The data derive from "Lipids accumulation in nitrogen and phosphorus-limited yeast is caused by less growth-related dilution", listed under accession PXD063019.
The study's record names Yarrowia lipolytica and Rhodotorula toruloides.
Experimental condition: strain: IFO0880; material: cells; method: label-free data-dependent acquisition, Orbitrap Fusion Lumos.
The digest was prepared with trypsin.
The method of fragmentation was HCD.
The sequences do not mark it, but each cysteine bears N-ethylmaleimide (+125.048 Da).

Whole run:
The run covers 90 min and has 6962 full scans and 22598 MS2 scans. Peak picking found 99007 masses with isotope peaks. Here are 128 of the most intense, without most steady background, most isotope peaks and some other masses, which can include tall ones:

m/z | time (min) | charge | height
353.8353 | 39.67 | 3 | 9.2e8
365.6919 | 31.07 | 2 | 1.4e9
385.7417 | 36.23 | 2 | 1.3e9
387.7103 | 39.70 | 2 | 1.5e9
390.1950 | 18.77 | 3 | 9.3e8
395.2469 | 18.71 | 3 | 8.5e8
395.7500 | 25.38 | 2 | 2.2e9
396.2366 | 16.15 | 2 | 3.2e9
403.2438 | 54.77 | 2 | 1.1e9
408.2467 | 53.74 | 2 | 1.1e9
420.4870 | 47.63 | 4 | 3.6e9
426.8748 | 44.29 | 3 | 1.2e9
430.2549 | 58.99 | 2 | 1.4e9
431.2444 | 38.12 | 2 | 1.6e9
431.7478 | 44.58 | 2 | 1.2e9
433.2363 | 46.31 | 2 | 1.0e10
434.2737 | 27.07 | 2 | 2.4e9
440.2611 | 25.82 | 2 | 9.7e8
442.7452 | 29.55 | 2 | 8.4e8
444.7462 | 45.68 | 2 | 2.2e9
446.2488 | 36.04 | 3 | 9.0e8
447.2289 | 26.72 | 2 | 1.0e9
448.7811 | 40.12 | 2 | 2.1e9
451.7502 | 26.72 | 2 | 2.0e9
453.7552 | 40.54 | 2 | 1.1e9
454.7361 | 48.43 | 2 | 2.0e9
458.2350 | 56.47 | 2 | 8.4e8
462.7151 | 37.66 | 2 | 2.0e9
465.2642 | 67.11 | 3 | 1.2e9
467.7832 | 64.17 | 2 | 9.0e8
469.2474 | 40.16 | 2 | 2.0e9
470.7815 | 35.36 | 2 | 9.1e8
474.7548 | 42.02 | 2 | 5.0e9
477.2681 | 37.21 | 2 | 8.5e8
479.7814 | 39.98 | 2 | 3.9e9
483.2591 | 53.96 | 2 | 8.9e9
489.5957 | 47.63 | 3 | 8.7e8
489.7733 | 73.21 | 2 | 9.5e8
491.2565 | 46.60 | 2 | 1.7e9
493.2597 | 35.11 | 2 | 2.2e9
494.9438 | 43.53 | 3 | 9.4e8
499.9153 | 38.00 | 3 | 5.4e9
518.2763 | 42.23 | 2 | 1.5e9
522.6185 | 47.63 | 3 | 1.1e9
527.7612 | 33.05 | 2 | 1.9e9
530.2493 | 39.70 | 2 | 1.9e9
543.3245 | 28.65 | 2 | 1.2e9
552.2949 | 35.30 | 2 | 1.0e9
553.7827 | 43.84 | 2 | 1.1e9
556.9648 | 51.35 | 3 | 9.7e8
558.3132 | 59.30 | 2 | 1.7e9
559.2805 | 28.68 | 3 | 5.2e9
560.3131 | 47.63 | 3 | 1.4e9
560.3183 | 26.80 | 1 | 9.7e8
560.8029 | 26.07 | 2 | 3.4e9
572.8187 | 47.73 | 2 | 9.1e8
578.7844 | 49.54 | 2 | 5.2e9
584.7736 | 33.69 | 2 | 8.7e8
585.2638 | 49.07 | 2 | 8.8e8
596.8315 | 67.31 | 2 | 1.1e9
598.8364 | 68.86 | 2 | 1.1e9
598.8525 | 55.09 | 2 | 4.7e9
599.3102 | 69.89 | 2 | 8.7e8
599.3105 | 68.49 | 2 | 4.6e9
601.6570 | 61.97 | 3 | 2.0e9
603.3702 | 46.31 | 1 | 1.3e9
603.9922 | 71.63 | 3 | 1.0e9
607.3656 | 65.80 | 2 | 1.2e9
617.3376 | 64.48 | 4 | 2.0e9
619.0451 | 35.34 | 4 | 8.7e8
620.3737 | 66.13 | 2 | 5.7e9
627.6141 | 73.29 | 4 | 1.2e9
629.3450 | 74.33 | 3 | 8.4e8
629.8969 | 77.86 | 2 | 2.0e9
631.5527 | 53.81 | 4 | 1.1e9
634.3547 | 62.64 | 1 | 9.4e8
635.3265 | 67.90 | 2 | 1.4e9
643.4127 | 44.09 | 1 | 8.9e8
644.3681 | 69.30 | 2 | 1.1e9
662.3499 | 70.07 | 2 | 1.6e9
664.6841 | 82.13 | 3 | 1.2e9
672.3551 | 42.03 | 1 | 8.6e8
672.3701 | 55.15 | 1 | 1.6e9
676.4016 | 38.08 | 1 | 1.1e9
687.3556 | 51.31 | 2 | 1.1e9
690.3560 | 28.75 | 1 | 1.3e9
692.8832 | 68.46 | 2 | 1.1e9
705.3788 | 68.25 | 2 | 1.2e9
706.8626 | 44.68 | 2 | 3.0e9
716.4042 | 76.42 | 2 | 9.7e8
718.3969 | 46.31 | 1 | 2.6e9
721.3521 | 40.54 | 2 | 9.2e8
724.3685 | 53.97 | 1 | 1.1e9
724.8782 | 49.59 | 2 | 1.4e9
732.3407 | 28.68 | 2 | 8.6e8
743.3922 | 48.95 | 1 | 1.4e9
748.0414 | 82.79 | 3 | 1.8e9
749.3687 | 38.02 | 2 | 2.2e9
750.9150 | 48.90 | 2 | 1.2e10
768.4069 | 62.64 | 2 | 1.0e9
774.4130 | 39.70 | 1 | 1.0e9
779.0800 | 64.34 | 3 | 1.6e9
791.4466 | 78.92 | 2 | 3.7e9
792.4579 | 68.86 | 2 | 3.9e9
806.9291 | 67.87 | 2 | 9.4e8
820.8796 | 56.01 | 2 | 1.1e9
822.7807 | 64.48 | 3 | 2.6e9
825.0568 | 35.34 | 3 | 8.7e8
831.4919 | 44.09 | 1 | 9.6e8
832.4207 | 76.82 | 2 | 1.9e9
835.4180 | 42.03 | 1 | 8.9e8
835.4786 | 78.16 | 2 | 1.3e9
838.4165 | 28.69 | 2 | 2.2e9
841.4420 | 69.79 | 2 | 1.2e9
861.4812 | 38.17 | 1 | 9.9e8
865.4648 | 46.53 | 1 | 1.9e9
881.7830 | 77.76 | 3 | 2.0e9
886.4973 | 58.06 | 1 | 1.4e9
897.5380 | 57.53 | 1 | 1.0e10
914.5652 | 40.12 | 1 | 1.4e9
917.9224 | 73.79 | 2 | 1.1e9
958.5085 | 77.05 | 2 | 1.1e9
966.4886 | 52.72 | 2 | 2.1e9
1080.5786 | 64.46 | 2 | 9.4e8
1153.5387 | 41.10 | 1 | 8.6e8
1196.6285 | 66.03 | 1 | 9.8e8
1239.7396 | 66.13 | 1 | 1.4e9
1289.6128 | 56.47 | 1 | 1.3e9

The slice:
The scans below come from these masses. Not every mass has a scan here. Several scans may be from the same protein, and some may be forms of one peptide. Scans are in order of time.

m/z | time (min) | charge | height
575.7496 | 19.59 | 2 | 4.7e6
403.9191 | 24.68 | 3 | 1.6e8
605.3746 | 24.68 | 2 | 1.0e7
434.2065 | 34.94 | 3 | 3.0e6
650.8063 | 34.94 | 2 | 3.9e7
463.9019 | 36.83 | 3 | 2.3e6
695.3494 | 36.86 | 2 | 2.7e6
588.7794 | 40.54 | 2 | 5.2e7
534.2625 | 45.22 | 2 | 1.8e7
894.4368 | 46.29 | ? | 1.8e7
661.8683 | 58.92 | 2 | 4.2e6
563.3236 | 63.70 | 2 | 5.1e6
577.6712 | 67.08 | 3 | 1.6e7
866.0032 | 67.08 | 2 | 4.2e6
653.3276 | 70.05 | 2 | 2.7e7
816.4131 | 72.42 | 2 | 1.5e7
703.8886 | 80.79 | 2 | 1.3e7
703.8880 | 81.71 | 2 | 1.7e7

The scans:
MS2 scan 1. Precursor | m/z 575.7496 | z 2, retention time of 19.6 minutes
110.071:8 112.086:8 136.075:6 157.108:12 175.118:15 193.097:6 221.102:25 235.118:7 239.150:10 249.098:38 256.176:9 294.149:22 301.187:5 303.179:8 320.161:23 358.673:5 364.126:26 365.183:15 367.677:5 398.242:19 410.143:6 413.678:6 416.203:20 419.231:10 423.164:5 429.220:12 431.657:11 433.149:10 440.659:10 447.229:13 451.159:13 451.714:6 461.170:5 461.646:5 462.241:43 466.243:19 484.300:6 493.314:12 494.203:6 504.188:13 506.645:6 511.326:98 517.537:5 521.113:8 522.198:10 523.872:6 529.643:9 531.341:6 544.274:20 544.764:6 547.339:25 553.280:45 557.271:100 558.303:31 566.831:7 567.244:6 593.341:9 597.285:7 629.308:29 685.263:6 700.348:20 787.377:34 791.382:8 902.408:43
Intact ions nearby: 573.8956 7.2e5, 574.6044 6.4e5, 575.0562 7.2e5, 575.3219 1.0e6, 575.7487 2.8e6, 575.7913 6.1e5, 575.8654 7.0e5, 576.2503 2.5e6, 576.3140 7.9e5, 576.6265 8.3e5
Putative peptide: [Gln->pyro-Glu]-QHDSAYYQR
Reliability: 99%
Source protein: Serine/threonine-protein kinase CBK1 (AAT19DRAFT_9701, A0A2T0A0Q5)
Marked peaks:
- 110.07: imm H
- 112.09: imm R-NH3
- 136.08: imm Y
- 157.11: y1-H2O
- 175.12: y1
- 221.10: a2
- 249.10: b2
- 303.18: y2
- 364.13: b3
- 423.16: a4
- 433.15: b4-H2O
- 451.16: b4
- 466.24: y3
- 494.20: a5
- 504.19: b5-H2O
- 522.20: b5
- 567.24: precursor-NH3^2+
- 629.31: y4
- 685.26: b6
- 700.35: y5
- 787.38: y6
- 902.41: y7

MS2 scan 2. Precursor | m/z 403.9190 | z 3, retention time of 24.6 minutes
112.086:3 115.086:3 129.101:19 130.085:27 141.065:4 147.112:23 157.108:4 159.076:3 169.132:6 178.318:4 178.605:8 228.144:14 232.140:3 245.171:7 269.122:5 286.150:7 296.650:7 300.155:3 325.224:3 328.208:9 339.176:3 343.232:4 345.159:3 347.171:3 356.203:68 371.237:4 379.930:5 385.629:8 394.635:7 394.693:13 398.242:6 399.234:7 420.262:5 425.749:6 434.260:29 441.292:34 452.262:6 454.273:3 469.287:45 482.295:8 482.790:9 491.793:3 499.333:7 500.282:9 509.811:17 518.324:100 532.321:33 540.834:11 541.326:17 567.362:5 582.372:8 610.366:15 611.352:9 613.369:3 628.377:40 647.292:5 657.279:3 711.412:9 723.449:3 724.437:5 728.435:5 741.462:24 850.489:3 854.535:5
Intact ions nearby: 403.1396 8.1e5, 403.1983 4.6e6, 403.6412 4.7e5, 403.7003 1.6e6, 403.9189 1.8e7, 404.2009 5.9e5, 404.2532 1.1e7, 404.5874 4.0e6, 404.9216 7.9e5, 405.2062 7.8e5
Putative peptide: RAQLLERPVK
Reliability: 99%
Source protein: Histidine biosynthesis trifunctional protein (AAT19DRAFT_11646, A0A2S9ZW91)
Marked peaks:
- 112.09: imm R-NH3
- 129.10: y1-H2O
- 130.09: y1-NH3
- 147.11: y1
- 178.61: b3^2+
- 228.14: b2
- 286.15: internal ER
- 325.22: y3-H2O
- 328.21: a3
- 339.18: b3-NH3
- 343.23: y3
- 356.20: b3
- 371.24: y6^2+
- 398.24: precursor-NH3^3+
- 399.23: internal LER
- 425.75: b7-NH3^2+
- 434.26: b7^2+
- 441.29: a4
- 452.26: b4-NH3
- 469.29: b4
- 482.79: b8^2+
- 499.33: y4
- 518.32: y9-H2O^2+
- 532.32: b9^2+
- 582.37: b5
- 610.37: y5-H2O
- 611.35: y5-NH3
- 628.38: y5
- 711.41: b6
- 723.45: y6-H2O
- 724.44: y6-NH3
- 741.46: y6
- 850.49: b7-NH3
- 854.54: y7

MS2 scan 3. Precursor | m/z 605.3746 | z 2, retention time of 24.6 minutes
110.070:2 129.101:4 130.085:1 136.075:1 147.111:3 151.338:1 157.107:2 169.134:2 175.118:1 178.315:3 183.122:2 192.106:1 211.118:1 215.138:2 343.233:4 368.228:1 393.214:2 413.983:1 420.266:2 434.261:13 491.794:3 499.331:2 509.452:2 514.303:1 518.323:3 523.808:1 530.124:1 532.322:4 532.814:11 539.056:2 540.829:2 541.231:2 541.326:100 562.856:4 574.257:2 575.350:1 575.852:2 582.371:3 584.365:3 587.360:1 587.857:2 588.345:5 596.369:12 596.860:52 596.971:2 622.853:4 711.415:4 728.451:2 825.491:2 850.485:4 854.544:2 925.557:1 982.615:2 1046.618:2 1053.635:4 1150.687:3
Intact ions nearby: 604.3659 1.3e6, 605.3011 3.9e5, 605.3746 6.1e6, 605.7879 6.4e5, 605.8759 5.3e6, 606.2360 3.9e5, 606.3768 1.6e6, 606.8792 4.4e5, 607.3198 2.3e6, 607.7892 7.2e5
Same neutral mass as scan 2, in a different charge state and at about the same time. Shared peaks include that scan's b5, b6, b7^2+, b9^2+, y1, y3, y4 and y7.
Putative peptide: RAQLLERPVK
Reliability: 99%
Source protein: Histidine biosynthesis trifunctional protein (AAT19DRAFT_11646, A0A2S9ZW91)
Marked peaks:
- 129.10: y1-H2O
- 130.09: y1-NH3
- 147.11: y1
- 211.12: b2-NH3
- 343.23: y3
- 434.26: b7^2+
- 499.33: y4
- 518.32: y9-H2O^2+
- 523.81: b9-NH3^2+
- 532.32: b9^2+
- 582.37: b5
- 596.37: precursor-H2O^2+
- 596.86: precursor-NH3^2+
- 711.42: b6
- 850.49: b7-NH3
- 854.54: y7
- 1046.62: b9-NH3
- 1053.64: y9

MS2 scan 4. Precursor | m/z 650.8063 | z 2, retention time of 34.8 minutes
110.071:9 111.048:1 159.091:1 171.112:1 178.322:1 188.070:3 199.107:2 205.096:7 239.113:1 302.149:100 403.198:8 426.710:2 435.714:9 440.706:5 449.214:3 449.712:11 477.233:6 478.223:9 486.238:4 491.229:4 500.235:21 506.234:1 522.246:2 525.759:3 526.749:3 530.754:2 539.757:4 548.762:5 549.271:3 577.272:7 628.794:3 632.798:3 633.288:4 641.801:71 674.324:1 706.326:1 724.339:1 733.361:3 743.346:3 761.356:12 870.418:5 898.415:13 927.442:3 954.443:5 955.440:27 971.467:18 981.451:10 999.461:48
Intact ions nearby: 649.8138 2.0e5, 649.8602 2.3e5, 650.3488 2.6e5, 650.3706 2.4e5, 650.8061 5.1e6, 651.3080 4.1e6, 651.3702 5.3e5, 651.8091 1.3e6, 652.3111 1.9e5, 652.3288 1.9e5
Putative peptide: RYEGAPSHTPW
Reliability: 99%
Source protein: Serine/threonine-protein kinase CBK1 (AAT19DRAFT_9701, A0A2T0A0Q5)
Marked peaks:
- 110.07: imm H
- 159.09: imm W
- 171.11: internal TP-CO
- 199.11: internal TP
- 205.10: y1
- 239.11: internal HT
- 302.15: y2
- 403.20: y3
- 440.71: b8-H2O^2+
- 449.21: b3
- 449.71: b8^2+
- 491.23: y9^2+
- 500.24: b9^2+
- 506.23: b4
- 522.25: y4-H2O
- 539.76: b10-H2O^2+
- 548.76: b10^2+
- 577.27: b5
- 641.80: precursor-H2O^2+
- 674.32: b6
- 706.33: y6-H2O
- 724.34: y6
- 733.36: a7
- 743.35: b7-H2O
- 761.36: b7
- 870.42: a8
- 898.42: b8
- 971.47: a9
- 999.46: b9

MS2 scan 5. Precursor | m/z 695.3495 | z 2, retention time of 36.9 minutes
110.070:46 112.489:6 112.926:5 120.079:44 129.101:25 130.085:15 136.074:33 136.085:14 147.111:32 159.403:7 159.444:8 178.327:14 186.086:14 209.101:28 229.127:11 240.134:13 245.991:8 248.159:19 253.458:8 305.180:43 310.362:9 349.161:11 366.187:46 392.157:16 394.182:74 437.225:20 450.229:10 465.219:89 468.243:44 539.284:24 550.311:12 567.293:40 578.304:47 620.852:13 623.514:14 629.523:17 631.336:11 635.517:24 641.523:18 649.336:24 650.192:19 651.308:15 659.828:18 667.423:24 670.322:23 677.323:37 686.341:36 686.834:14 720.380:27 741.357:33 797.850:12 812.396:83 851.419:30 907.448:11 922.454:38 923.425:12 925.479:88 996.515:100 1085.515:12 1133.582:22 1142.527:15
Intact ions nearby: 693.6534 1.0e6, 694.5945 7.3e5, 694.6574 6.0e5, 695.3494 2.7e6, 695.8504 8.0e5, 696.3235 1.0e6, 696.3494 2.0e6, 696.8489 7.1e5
Putative peptide: AGGAHAIAAMAYGTK
Reliability: 99%
Source protein: Histidine biosynthesis trifunctional protein (AAT19DRAFT_11646, A0A2S9ZW91)
Marked peaks:
- 110.07: imm H
- 129.10: y1-H2O
- 130.09: y1-NH3
- 136.07: imm Y
- 147.11: y1
- 186.09: b3
- 209.10: internal AH
- 248.16: y2
- 305.18: y3
- 366.19: a5
- 394.18: b5
- 437.23: a6
- 450.23: y4-H2O
- 465.22: b6
- 468.24: y4
- 539.28: y5
- 550.31: a7
- 567.29: y11^2+
- 578.30: b7
- 631.34: b8-H2O
- 649.34: b8
- 651.31: y14-NH3^2+
- 659.83: y14^2+
- 670.32: y6
- 686.34: precursor-H2O^2+
- 686.83: precursor-NH3^2+
- 720.38: b9
- 741.36: y7
- 812.40: y8
- 851.42: b10
- 922.45: b11
- 925.48: y9
- 996.52: y10
- 1085.52: b12
- 1133.58: y11
- 1142.53: b13

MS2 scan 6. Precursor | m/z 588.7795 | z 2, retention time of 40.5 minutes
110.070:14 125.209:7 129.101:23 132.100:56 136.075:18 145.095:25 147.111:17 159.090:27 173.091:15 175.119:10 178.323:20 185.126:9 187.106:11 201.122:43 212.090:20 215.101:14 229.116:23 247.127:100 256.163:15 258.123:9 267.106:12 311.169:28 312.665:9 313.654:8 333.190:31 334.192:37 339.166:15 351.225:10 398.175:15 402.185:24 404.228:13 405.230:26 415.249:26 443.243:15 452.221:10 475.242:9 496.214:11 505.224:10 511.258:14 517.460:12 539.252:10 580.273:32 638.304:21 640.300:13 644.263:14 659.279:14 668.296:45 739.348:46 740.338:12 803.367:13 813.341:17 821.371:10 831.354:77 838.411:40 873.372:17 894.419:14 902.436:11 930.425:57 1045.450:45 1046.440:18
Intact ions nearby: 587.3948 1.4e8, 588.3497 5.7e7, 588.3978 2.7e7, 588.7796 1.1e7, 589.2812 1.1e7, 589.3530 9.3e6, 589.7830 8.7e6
Putative peptide: ATTQHEYVDL
Reliability: 99%
Source protein: Actin cortical patch SUR7/pH-response regulator PalI family protein (Rt10032_c11g4474, A0A511KJ95)
Marked peaks:
- 110.07: imm H
- 132.10: y1
- 136.08: imm Y
- 145.10: a2
- 173.09: b2
- 187.11: internal VD-CO
- 215.10: internal VD
- 229.12: y2-H2O
- 247.13: y2
- 267.11: internal HE
- 496.21: internal TQHE
- 511.26: a5
- 539.25: b5
- 638.30: y5
- 640.30: a6
- 668.30: b6
- 813.34: b7-H2O
- 831.35: b7
- 930.43: b8
- 1045.45: b9

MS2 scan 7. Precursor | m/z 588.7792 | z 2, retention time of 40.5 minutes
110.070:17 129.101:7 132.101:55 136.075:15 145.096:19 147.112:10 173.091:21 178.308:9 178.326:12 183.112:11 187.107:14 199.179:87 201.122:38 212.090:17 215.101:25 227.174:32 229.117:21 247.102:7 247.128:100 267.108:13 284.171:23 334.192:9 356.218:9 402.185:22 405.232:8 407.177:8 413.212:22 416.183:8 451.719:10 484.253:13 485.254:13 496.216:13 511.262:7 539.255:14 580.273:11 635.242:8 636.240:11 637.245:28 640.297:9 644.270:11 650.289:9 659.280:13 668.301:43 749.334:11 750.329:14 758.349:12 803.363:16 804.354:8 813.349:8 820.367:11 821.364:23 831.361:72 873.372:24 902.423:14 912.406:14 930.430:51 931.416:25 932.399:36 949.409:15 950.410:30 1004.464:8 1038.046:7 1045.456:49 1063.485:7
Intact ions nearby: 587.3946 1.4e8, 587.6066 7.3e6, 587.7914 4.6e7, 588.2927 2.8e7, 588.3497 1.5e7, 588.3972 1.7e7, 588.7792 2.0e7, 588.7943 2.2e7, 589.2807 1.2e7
The same precursor as scan 6 and at about the same time. Recurring here: scan 6's b2, b5, b6, b7, b8, b9, y1 and y2.
Putative peptide: ATTQHEYVDL
Reliability: 99%
Source protein: Actin cortical patch SUR7/pH-response regulator PalI family protein (Rt10032_c11g4474, A0A511KJ95)
Marked peaks:
- 110.07: imm H
- 132.10: y1
- 136.08: imm Y
- 145.10: a2
- 173.09: b2
- 187.11: internal VD-CO
- 215.10: internal VD
- 229.12: y2-H2O
- 247.13: y2
- 267.11: internal HE
- 407.18: b7-H2O^2+
- 416.18: b7^2+
- 496.22: internal TQHE
- 511.26: a5
- 539.26: b5
- 650.29: b6-H2O
- 668.30: b6
- 803.36: a7
- 813.35: b7-H2O
- 831.36: b7
- 930.43: b8
- 1004.46: y8
- 1045.46: b9

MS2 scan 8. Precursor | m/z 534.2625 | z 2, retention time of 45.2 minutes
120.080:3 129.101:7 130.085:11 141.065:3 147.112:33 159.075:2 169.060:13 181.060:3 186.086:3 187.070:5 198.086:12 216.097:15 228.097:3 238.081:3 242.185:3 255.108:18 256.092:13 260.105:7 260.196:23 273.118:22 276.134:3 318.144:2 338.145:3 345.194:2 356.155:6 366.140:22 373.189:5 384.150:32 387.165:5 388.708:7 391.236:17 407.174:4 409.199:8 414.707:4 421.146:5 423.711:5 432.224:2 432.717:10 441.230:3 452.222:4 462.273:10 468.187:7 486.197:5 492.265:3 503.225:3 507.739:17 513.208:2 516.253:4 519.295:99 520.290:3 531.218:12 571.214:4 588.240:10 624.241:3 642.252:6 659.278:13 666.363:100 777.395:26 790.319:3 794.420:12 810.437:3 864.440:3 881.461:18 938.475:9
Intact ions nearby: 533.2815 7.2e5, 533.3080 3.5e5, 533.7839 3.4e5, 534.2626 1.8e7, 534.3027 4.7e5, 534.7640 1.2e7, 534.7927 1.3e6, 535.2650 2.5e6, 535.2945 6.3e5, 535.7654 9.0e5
Putative peptide: EGSQFGAMIK
Reliability: 99%
Source protein: Uridylate kinase (FGENESH: predicted gene_3.385, A0A0K3CB05)
Marked peaks:
- 120.08: imm F
- 129.10: y1-H2O
- 130.09: y1-NH3
- 147.11: y1
- 159.08: a2
- 169.06: b2-H2O
- 187.07: b2
- 198.09: internal SQ-H2O
- 216.10: internal SQ
- 242.19: y2-H2O
- 255.11: internal GSQ-H2O
- 256.09: b3-H2O
- 260.11: internal GAM
- 260.20: y2
- 273.12: internal GSQ
- 276.13: internal QF
- 373.19: internal GAMI
- 384.15: b4-H2O
- 391.24: y3
- 407.17: internal FGAM
- 432.22: y8-H2O^2+
- 432.72: y8-NH3^2+
- 441.23: y8^2+
- 462.27: y4
- 519.30: y5
- 531.22: b5-H2O
- 588.24: b6-H2O
- 659.28: b7-H2O
- 666.36: y6
- 777.40: y7-NH3
- 790.32: b8-H2O
- 794.42: y7
- 881.46: y8
- 938.48: y9

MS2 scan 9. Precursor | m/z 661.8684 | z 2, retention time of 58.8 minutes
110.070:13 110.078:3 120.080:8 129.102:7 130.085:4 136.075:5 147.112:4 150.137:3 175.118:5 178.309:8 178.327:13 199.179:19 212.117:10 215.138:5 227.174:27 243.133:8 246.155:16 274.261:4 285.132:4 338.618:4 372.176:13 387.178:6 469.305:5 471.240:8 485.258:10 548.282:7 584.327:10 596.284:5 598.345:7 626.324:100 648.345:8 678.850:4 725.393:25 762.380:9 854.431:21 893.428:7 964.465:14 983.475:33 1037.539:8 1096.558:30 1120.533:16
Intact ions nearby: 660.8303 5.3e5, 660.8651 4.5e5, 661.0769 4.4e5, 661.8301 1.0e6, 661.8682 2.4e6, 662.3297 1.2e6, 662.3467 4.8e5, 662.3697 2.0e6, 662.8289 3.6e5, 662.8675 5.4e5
Putative peptide: ILIEEVPAPDAR
Reliability: 99%
Source protein: DH domain-containing protein (AAT19DRAFT_12643, A0A2T0AGV6)
Marked peaks:
- 175.12: y1
- 199.18: a2
- 215.14: internal IE-CO
- 227.17: b2
- 243.13: internal IE
- 246.16: y2
- 372.18: internal IEE
- 469.31: b4
- 471.24: internal IEEV
- 485.26: internal LIEE
- 598.35: b5
- 626.32: y6
- 725.39: y7
- 854.43: y8
- 983.48: y9
- 1096.56: y10

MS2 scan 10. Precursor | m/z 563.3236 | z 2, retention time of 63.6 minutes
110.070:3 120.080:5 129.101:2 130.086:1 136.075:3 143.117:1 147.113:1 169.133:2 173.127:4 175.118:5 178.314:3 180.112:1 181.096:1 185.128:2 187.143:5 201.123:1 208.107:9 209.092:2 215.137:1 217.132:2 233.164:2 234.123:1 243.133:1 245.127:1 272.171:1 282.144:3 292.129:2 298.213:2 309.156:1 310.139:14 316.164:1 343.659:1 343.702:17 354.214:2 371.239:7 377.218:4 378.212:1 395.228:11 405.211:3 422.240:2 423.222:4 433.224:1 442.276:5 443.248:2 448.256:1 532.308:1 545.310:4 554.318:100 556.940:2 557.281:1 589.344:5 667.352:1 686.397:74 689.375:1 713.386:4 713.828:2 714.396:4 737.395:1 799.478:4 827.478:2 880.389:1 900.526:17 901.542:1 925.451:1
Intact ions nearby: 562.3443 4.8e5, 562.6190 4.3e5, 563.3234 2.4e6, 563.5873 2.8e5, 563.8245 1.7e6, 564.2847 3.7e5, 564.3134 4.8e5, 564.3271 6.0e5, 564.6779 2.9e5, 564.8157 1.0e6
Putative peptide: QPTLPFAPVR
Reliability: 99%
Source protein: DNA mismatch repair protein PMS1 (FGENESH: predicted gene_1.412, A0A0K3CBN2)
Marked peaks:
- 120.08: imm F
- 175.12: y1
- 187.14: internal TL-CO
- 208.11: b2-H2O
- 209.09: b2-NH3
- 215.14: internal TL
- 217.13: internal PF-CO
- 245.13: internal PF
- 309.16: b3-H2O
- 310.14: b3-NH3
- 316.16: internal PFA
- 343.70: y6^2+
- 354.21: y3-NH3
- 371.24: y3
- 422.24: b4-H2O
- 423.22: b4-NH3
- 442.28: y4
- 554.32: precursor-H2O^2+
- 589.34: y5
- 686.40: y6
- 737.40: b7-H2O
- 799.48: y7
- 900.53: y8

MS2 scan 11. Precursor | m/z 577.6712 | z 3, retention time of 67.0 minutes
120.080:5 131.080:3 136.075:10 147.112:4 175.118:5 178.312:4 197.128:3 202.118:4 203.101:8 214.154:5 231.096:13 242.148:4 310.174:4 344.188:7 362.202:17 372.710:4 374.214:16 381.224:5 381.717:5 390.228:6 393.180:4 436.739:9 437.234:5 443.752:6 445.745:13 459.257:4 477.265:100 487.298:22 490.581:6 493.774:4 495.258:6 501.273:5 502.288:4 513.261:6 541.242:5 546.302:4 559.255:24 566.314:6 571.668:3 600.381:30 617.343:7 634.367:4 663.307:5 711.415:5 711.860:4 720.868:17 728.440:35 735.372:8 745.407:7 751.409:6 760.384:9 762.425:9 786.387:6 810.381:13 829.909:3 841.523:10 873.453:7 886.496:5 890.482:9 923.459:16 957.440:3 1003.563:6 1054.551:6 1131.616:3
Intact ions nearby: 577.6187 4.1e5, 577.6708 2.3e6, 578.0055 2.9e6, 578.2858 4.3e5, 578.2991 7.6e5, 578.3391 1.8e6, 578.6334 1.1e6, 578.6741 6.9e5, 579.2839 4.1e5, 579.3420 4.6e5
Putative peptide: QIAHLAQQLQLLAQR
Reliability: 99%
Source protein: Uncharacterized protein (FGENESH: predicted gene_2.429, A0A0K3C6U8)
Marked peaks:
- 175.12: y1
- 214.15: a2
- 242.15: b2
- 372.71: b7-H2O^2+
- 374.21: y3
- 381.72: b7^2+
- 436.74: b8-H2O^2+
- 437.23: b8-NH3^2+
- 445.75: b8^2+
- 487.30: y4
- 493.77: b9-NH3^2+
- 502.29: b9^2+
- 546.30: b5-NH3
- 566.31: b10^2+
- 571.67: precursor-H2O^3+
- 600.38: y5
- 617.34: b6-NH3
- 634.37: b6
- 711.42: y6-NH3
- 728.44: y6
- 762.43: b7
- 841.52: y7
- 873.45: b8-NH3
- 890.48: b8
- 1003.56: b9
- 1131.62: b10

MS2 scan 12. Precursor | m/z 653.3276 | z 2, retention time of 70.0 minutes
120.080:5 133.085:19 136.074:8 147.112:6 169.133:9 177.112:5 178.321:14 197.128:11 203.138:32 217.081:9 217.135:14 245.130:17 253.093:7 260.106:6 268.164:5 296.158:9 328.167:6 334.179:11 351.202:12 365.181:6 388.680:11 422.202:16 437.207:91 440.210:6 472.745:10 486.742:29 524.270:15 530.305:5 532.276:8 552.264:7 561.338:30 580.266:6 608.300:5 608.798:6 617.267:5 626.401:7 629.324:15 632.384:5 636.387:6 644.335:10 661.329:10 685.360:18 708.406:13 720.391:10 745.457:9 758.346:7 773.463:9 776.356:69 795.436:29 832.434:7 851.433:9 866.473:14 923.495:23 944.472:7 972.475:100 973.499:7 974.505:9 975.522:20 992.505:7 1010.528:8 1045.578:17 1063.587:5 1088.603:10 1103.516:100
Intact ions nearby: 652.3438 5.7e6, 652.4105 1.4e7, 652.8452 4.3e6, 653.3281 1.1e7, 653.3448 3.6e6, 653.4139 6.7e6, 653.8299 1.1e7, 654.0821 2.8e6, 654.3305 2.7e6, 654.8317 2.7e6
Putative peptide: unknown

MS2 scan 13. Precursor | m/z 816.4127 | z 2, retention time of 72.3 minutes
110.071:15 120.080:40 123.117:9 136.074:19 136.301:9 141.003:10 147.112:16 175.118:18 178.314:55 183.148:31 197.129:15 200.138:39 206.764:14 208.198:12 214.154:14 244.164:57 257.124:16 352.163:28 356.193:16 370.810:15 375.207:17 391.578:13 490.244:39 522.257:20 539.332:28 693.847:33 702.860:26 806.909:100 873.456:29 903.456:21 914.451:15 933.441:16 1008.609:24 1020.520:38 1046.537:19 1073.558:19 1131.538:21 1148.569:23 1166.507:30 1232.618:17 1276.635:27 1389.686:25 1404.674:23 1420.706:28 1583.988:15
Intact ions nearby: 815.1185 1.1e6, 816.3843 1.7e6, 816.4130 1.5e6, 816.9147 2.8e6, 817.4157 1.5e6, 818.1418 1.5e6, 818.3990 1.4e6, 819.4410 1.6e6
Putative peptide: NLQQQFENLAAMPK
Reliability: 99%
Source protein: WD-repeat protein mip1 (FGENESH: predicted gene_5.459, A0A0K3CDQ7)
Marked peaks:
- 120.08: imm F
- 147.11: y1
- 200.14: a2
- 244.16: y2
- 356.19: b3
- 375.21: y3
- 693.85: y12-H2O^2+
- 702.86: y12^2+
- 873.46: y8
- 1020.52: y9
- 1131.54: y10-NH3
- 1148.57: y10
- 1276.64: y11
- 1404.67: y12

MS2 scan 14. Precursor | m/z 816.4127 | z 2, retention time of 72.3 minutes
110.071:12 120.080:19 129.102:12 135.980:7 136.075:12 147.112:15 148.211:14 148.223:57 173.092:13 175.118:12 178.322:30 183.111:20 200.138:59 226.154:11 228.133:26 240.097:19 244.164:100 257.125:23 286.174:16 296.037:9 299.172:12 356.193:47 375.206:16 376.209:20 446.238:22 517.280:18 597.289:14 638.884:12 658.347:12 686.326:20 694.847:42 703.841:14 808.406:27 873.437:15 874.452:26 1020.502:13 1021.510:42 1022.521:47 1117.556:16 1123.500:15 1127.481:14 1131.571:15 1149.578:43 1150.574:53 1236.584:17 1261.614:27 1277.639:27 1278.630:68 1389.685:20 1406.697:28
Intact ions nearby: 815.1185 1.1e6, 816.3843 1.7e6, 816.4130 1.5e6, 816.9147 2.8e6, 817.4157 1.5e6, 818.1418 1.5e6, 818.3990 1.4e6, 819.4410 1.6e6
The same precursor as scan 13 and at about the same time. The peaks in common include that scan's b3, y1, y2, y3, y8 and y9.
Putative peptide: NLQQQFENLAAMPK
Reliability: 99%
Source protein: WD-repeat protein mip1 (FGENESH: predicted gene_5.459, A0A0K3CDQ7)
Marked peaks:
- 120.08: imm F
- 129.10: y1-H2O
- 147.11: y1
- 200.14: a2
- 226.15: y2-H2O
- 228.13: b2
- 244.16: y2
- 299.17: internal NLA
- 356.19: b3
- 375.21: y3
- 446.24: y4
- 517.28: y5
- 873.44: y8
- 1020.50: y9
- 1131.57: y10-NH3

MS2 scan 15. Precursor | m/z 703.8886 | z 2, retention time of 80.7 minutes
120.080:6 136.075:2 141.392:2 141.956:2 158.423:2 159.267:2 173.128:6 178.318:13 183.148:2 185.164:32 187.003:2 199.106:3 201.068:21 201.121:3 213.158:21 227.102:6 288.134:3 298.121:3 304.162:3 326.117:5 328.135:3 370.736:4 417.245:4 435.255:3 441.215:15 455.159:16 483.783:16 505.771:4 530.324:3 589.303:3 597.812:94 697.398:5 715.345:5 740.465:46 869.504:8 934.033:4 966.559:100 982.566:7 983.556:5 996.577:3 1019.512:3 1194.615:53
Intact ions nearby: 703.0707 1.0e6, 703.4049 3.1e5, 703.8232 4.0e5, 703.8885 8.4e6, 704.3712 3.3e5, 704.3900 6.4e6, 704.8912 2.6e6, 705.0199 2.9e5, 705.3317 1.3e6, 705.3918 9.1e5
Putative peptide: LVCPEPILLER
Reliability: 99%
Source protein: Uridylate kinase (FGENESH: predicted gene_3.385, A0A0K3CB05)
Marked peaks:
- 185.16: a2
- 199.11: internal PE-CO
- 213.16: b2
- 227.10: internal PE
- 298.12: internal CP-CO
- 304.16: y2
- 326.12: internal CP
- 370.74: y6^2+
- 417.25: y3
- 435.26: y7^2+
- 441.22: b3
- 455.16: internal CPE
- 483.78: y8^2+
- 530.32: y4
- 589.30: y9-NH3^2+
- 597.81: y9^2+
- 740.47: y6
- 869.50: y7
- 966.56: y8
- 1194.62: y9

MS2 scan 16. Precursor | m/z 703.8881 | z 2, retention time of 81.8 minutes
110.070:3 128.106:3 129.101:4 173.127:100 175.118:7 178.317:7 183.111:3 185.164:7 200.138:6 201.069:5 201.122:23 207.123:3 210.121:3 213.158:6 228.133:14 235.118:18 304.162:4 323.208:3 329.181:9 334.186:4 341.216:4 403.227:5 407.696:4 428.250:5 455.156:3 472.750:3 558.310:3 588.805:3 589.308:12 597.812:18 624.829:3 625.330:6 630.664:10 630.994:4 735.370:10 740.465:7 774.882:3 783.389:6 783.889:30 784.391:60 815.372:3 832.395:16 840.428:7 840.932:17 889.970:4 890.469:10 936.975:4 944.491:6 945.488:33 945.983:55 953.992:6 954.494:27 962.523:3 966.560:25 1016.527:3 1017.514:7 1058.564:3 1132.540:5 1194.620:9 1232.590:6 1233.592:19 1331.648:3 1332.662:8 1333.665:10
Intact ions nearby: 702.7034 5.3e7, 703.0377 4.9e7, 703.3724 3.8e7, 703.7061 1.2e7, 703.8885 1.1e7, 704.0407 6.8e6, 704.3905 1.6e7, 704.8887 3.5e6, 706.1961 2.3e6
The same precursor as scan 15. Shared peaks include scan 15's b2, y2, y6, y8, y9 and y9^2+.
Putative peptide: LVCPEPILLER
Reliability: 65%
Source protein: Uridylate kinase (FGENESH: predicted gene_3.385, A0A0K3CB05), if the peptide is right
Marked peaks:
- 175.12: y1
- 185.16: a2
- 213.16: b2
- 304.16: y2
- 588.81: y9-H2O^2+
- 589.31: y9-NH3^2+
- 597.81: y9^2+
- 740.47: y6
- 966.56: y8
- 1194.62: y9

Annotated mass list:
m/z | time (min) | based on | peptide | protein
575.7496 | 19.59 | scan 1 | [Gln->pyro-Glu]-QHDSAYYQR | Serine/threonine-protein kinase CBK1 (A0A2T0A0Q5)
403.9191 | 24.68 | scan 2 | RAQLLERPVK | Histidine biosynthesis trifunctional protein (A0A2S9ZW91)
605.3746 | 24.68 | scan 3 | RAQLLERPVK | Histidine biosynthesis trifunctional protein (A0A2S9ZW91)
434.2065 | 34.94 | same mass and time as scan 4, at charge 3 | RYEGAPSHTPW | Serine/threonine-protein kinase CBK1 (A0A2T0A0Q5)
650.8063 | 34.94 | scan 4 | RYEGAPSHTPW | Serine/threonine-protein kinase CBK1 (A0A2T0A0Q5)
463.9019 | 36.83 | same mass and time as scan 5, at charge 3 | AGGAHAIAAMAYGTK | Histidine biosynthesis trifunctional protein (A0A2S9ZW91)
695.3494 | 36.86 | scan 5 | AGGAHAIAAMAYGTK | Histidine biosynthesis trifunctional protein (A0A2S9ZW91)
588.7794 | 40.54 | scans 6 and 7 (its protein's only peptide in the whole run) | ATTQHEYVDL | Actin cortical patch SUR7/pH-response regulator PalI family protein (A0A511KJ95) (rests on one peptide)
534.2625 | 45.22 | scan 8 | EGSQFGAMIK | Uridylate kinase (A0A0K3CB05)
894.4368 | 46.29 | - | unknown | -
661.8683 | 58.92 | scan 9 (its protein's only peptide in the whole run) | ILIEEVPAPDAR | DH domain-containing protein (A0A2T0AGV6) (rests on one peptide)
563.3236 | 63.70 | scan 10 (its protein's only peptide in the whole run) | QPTLPFAPVR | DNA mismatch repair protein PMS1 (A0A0K3CBN2) (rests on one peptide)
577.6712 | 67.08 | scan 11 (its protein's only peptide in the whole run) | QIAHLAQQLQLLAQR | Uncharacterized protein (A0A0K3C6U8) (rests on one peptide)
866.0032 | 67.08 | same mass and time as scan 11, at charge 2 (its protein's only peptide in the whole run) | QIAHLAQQLQLLAQR | Uncharacterized protein (A0A0K3C6U8) (rests on one peptide)
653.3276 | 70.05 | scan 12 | unknown | -
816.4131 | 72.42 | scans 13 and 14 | NLQQQFENLAAMPK | WD-repeat protein mip1 (A0A0K3CDQ7)
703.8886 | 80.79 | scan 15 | LVCPEPILLER | Uridylate kinase (A0A0K3CB05)
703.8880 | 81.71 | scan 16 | LVCPEPILLER (uncertain) | Uridylate kinase (A0A0K3CB05), if the peptide is right

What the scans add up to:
- Scans 1 and 4: 2 peptides of Serine/threonine-protein kinase CBK1 (AAT19DRAFT_9701, A0A2T0A0Q5). These scans cover residues 326-334 and 549-559 of its 559 residues.
- Scans 2, 3 and 5: 2 peptides of Histidine biosynthesis trifunctional protein (AAT19DRAFT_11646, A0A2S9ZW91). These scans cover residues 447-456 and 624-638 of its 878 residues.
- Scans 8 and 15: 2 peptides of Uridylate kinase (FGENESH: predicted gene_3.385, A0A0K3CB05). These scans cover residues 69-78 and 156-166 of its 234 residues. Scan 16 may belong here too.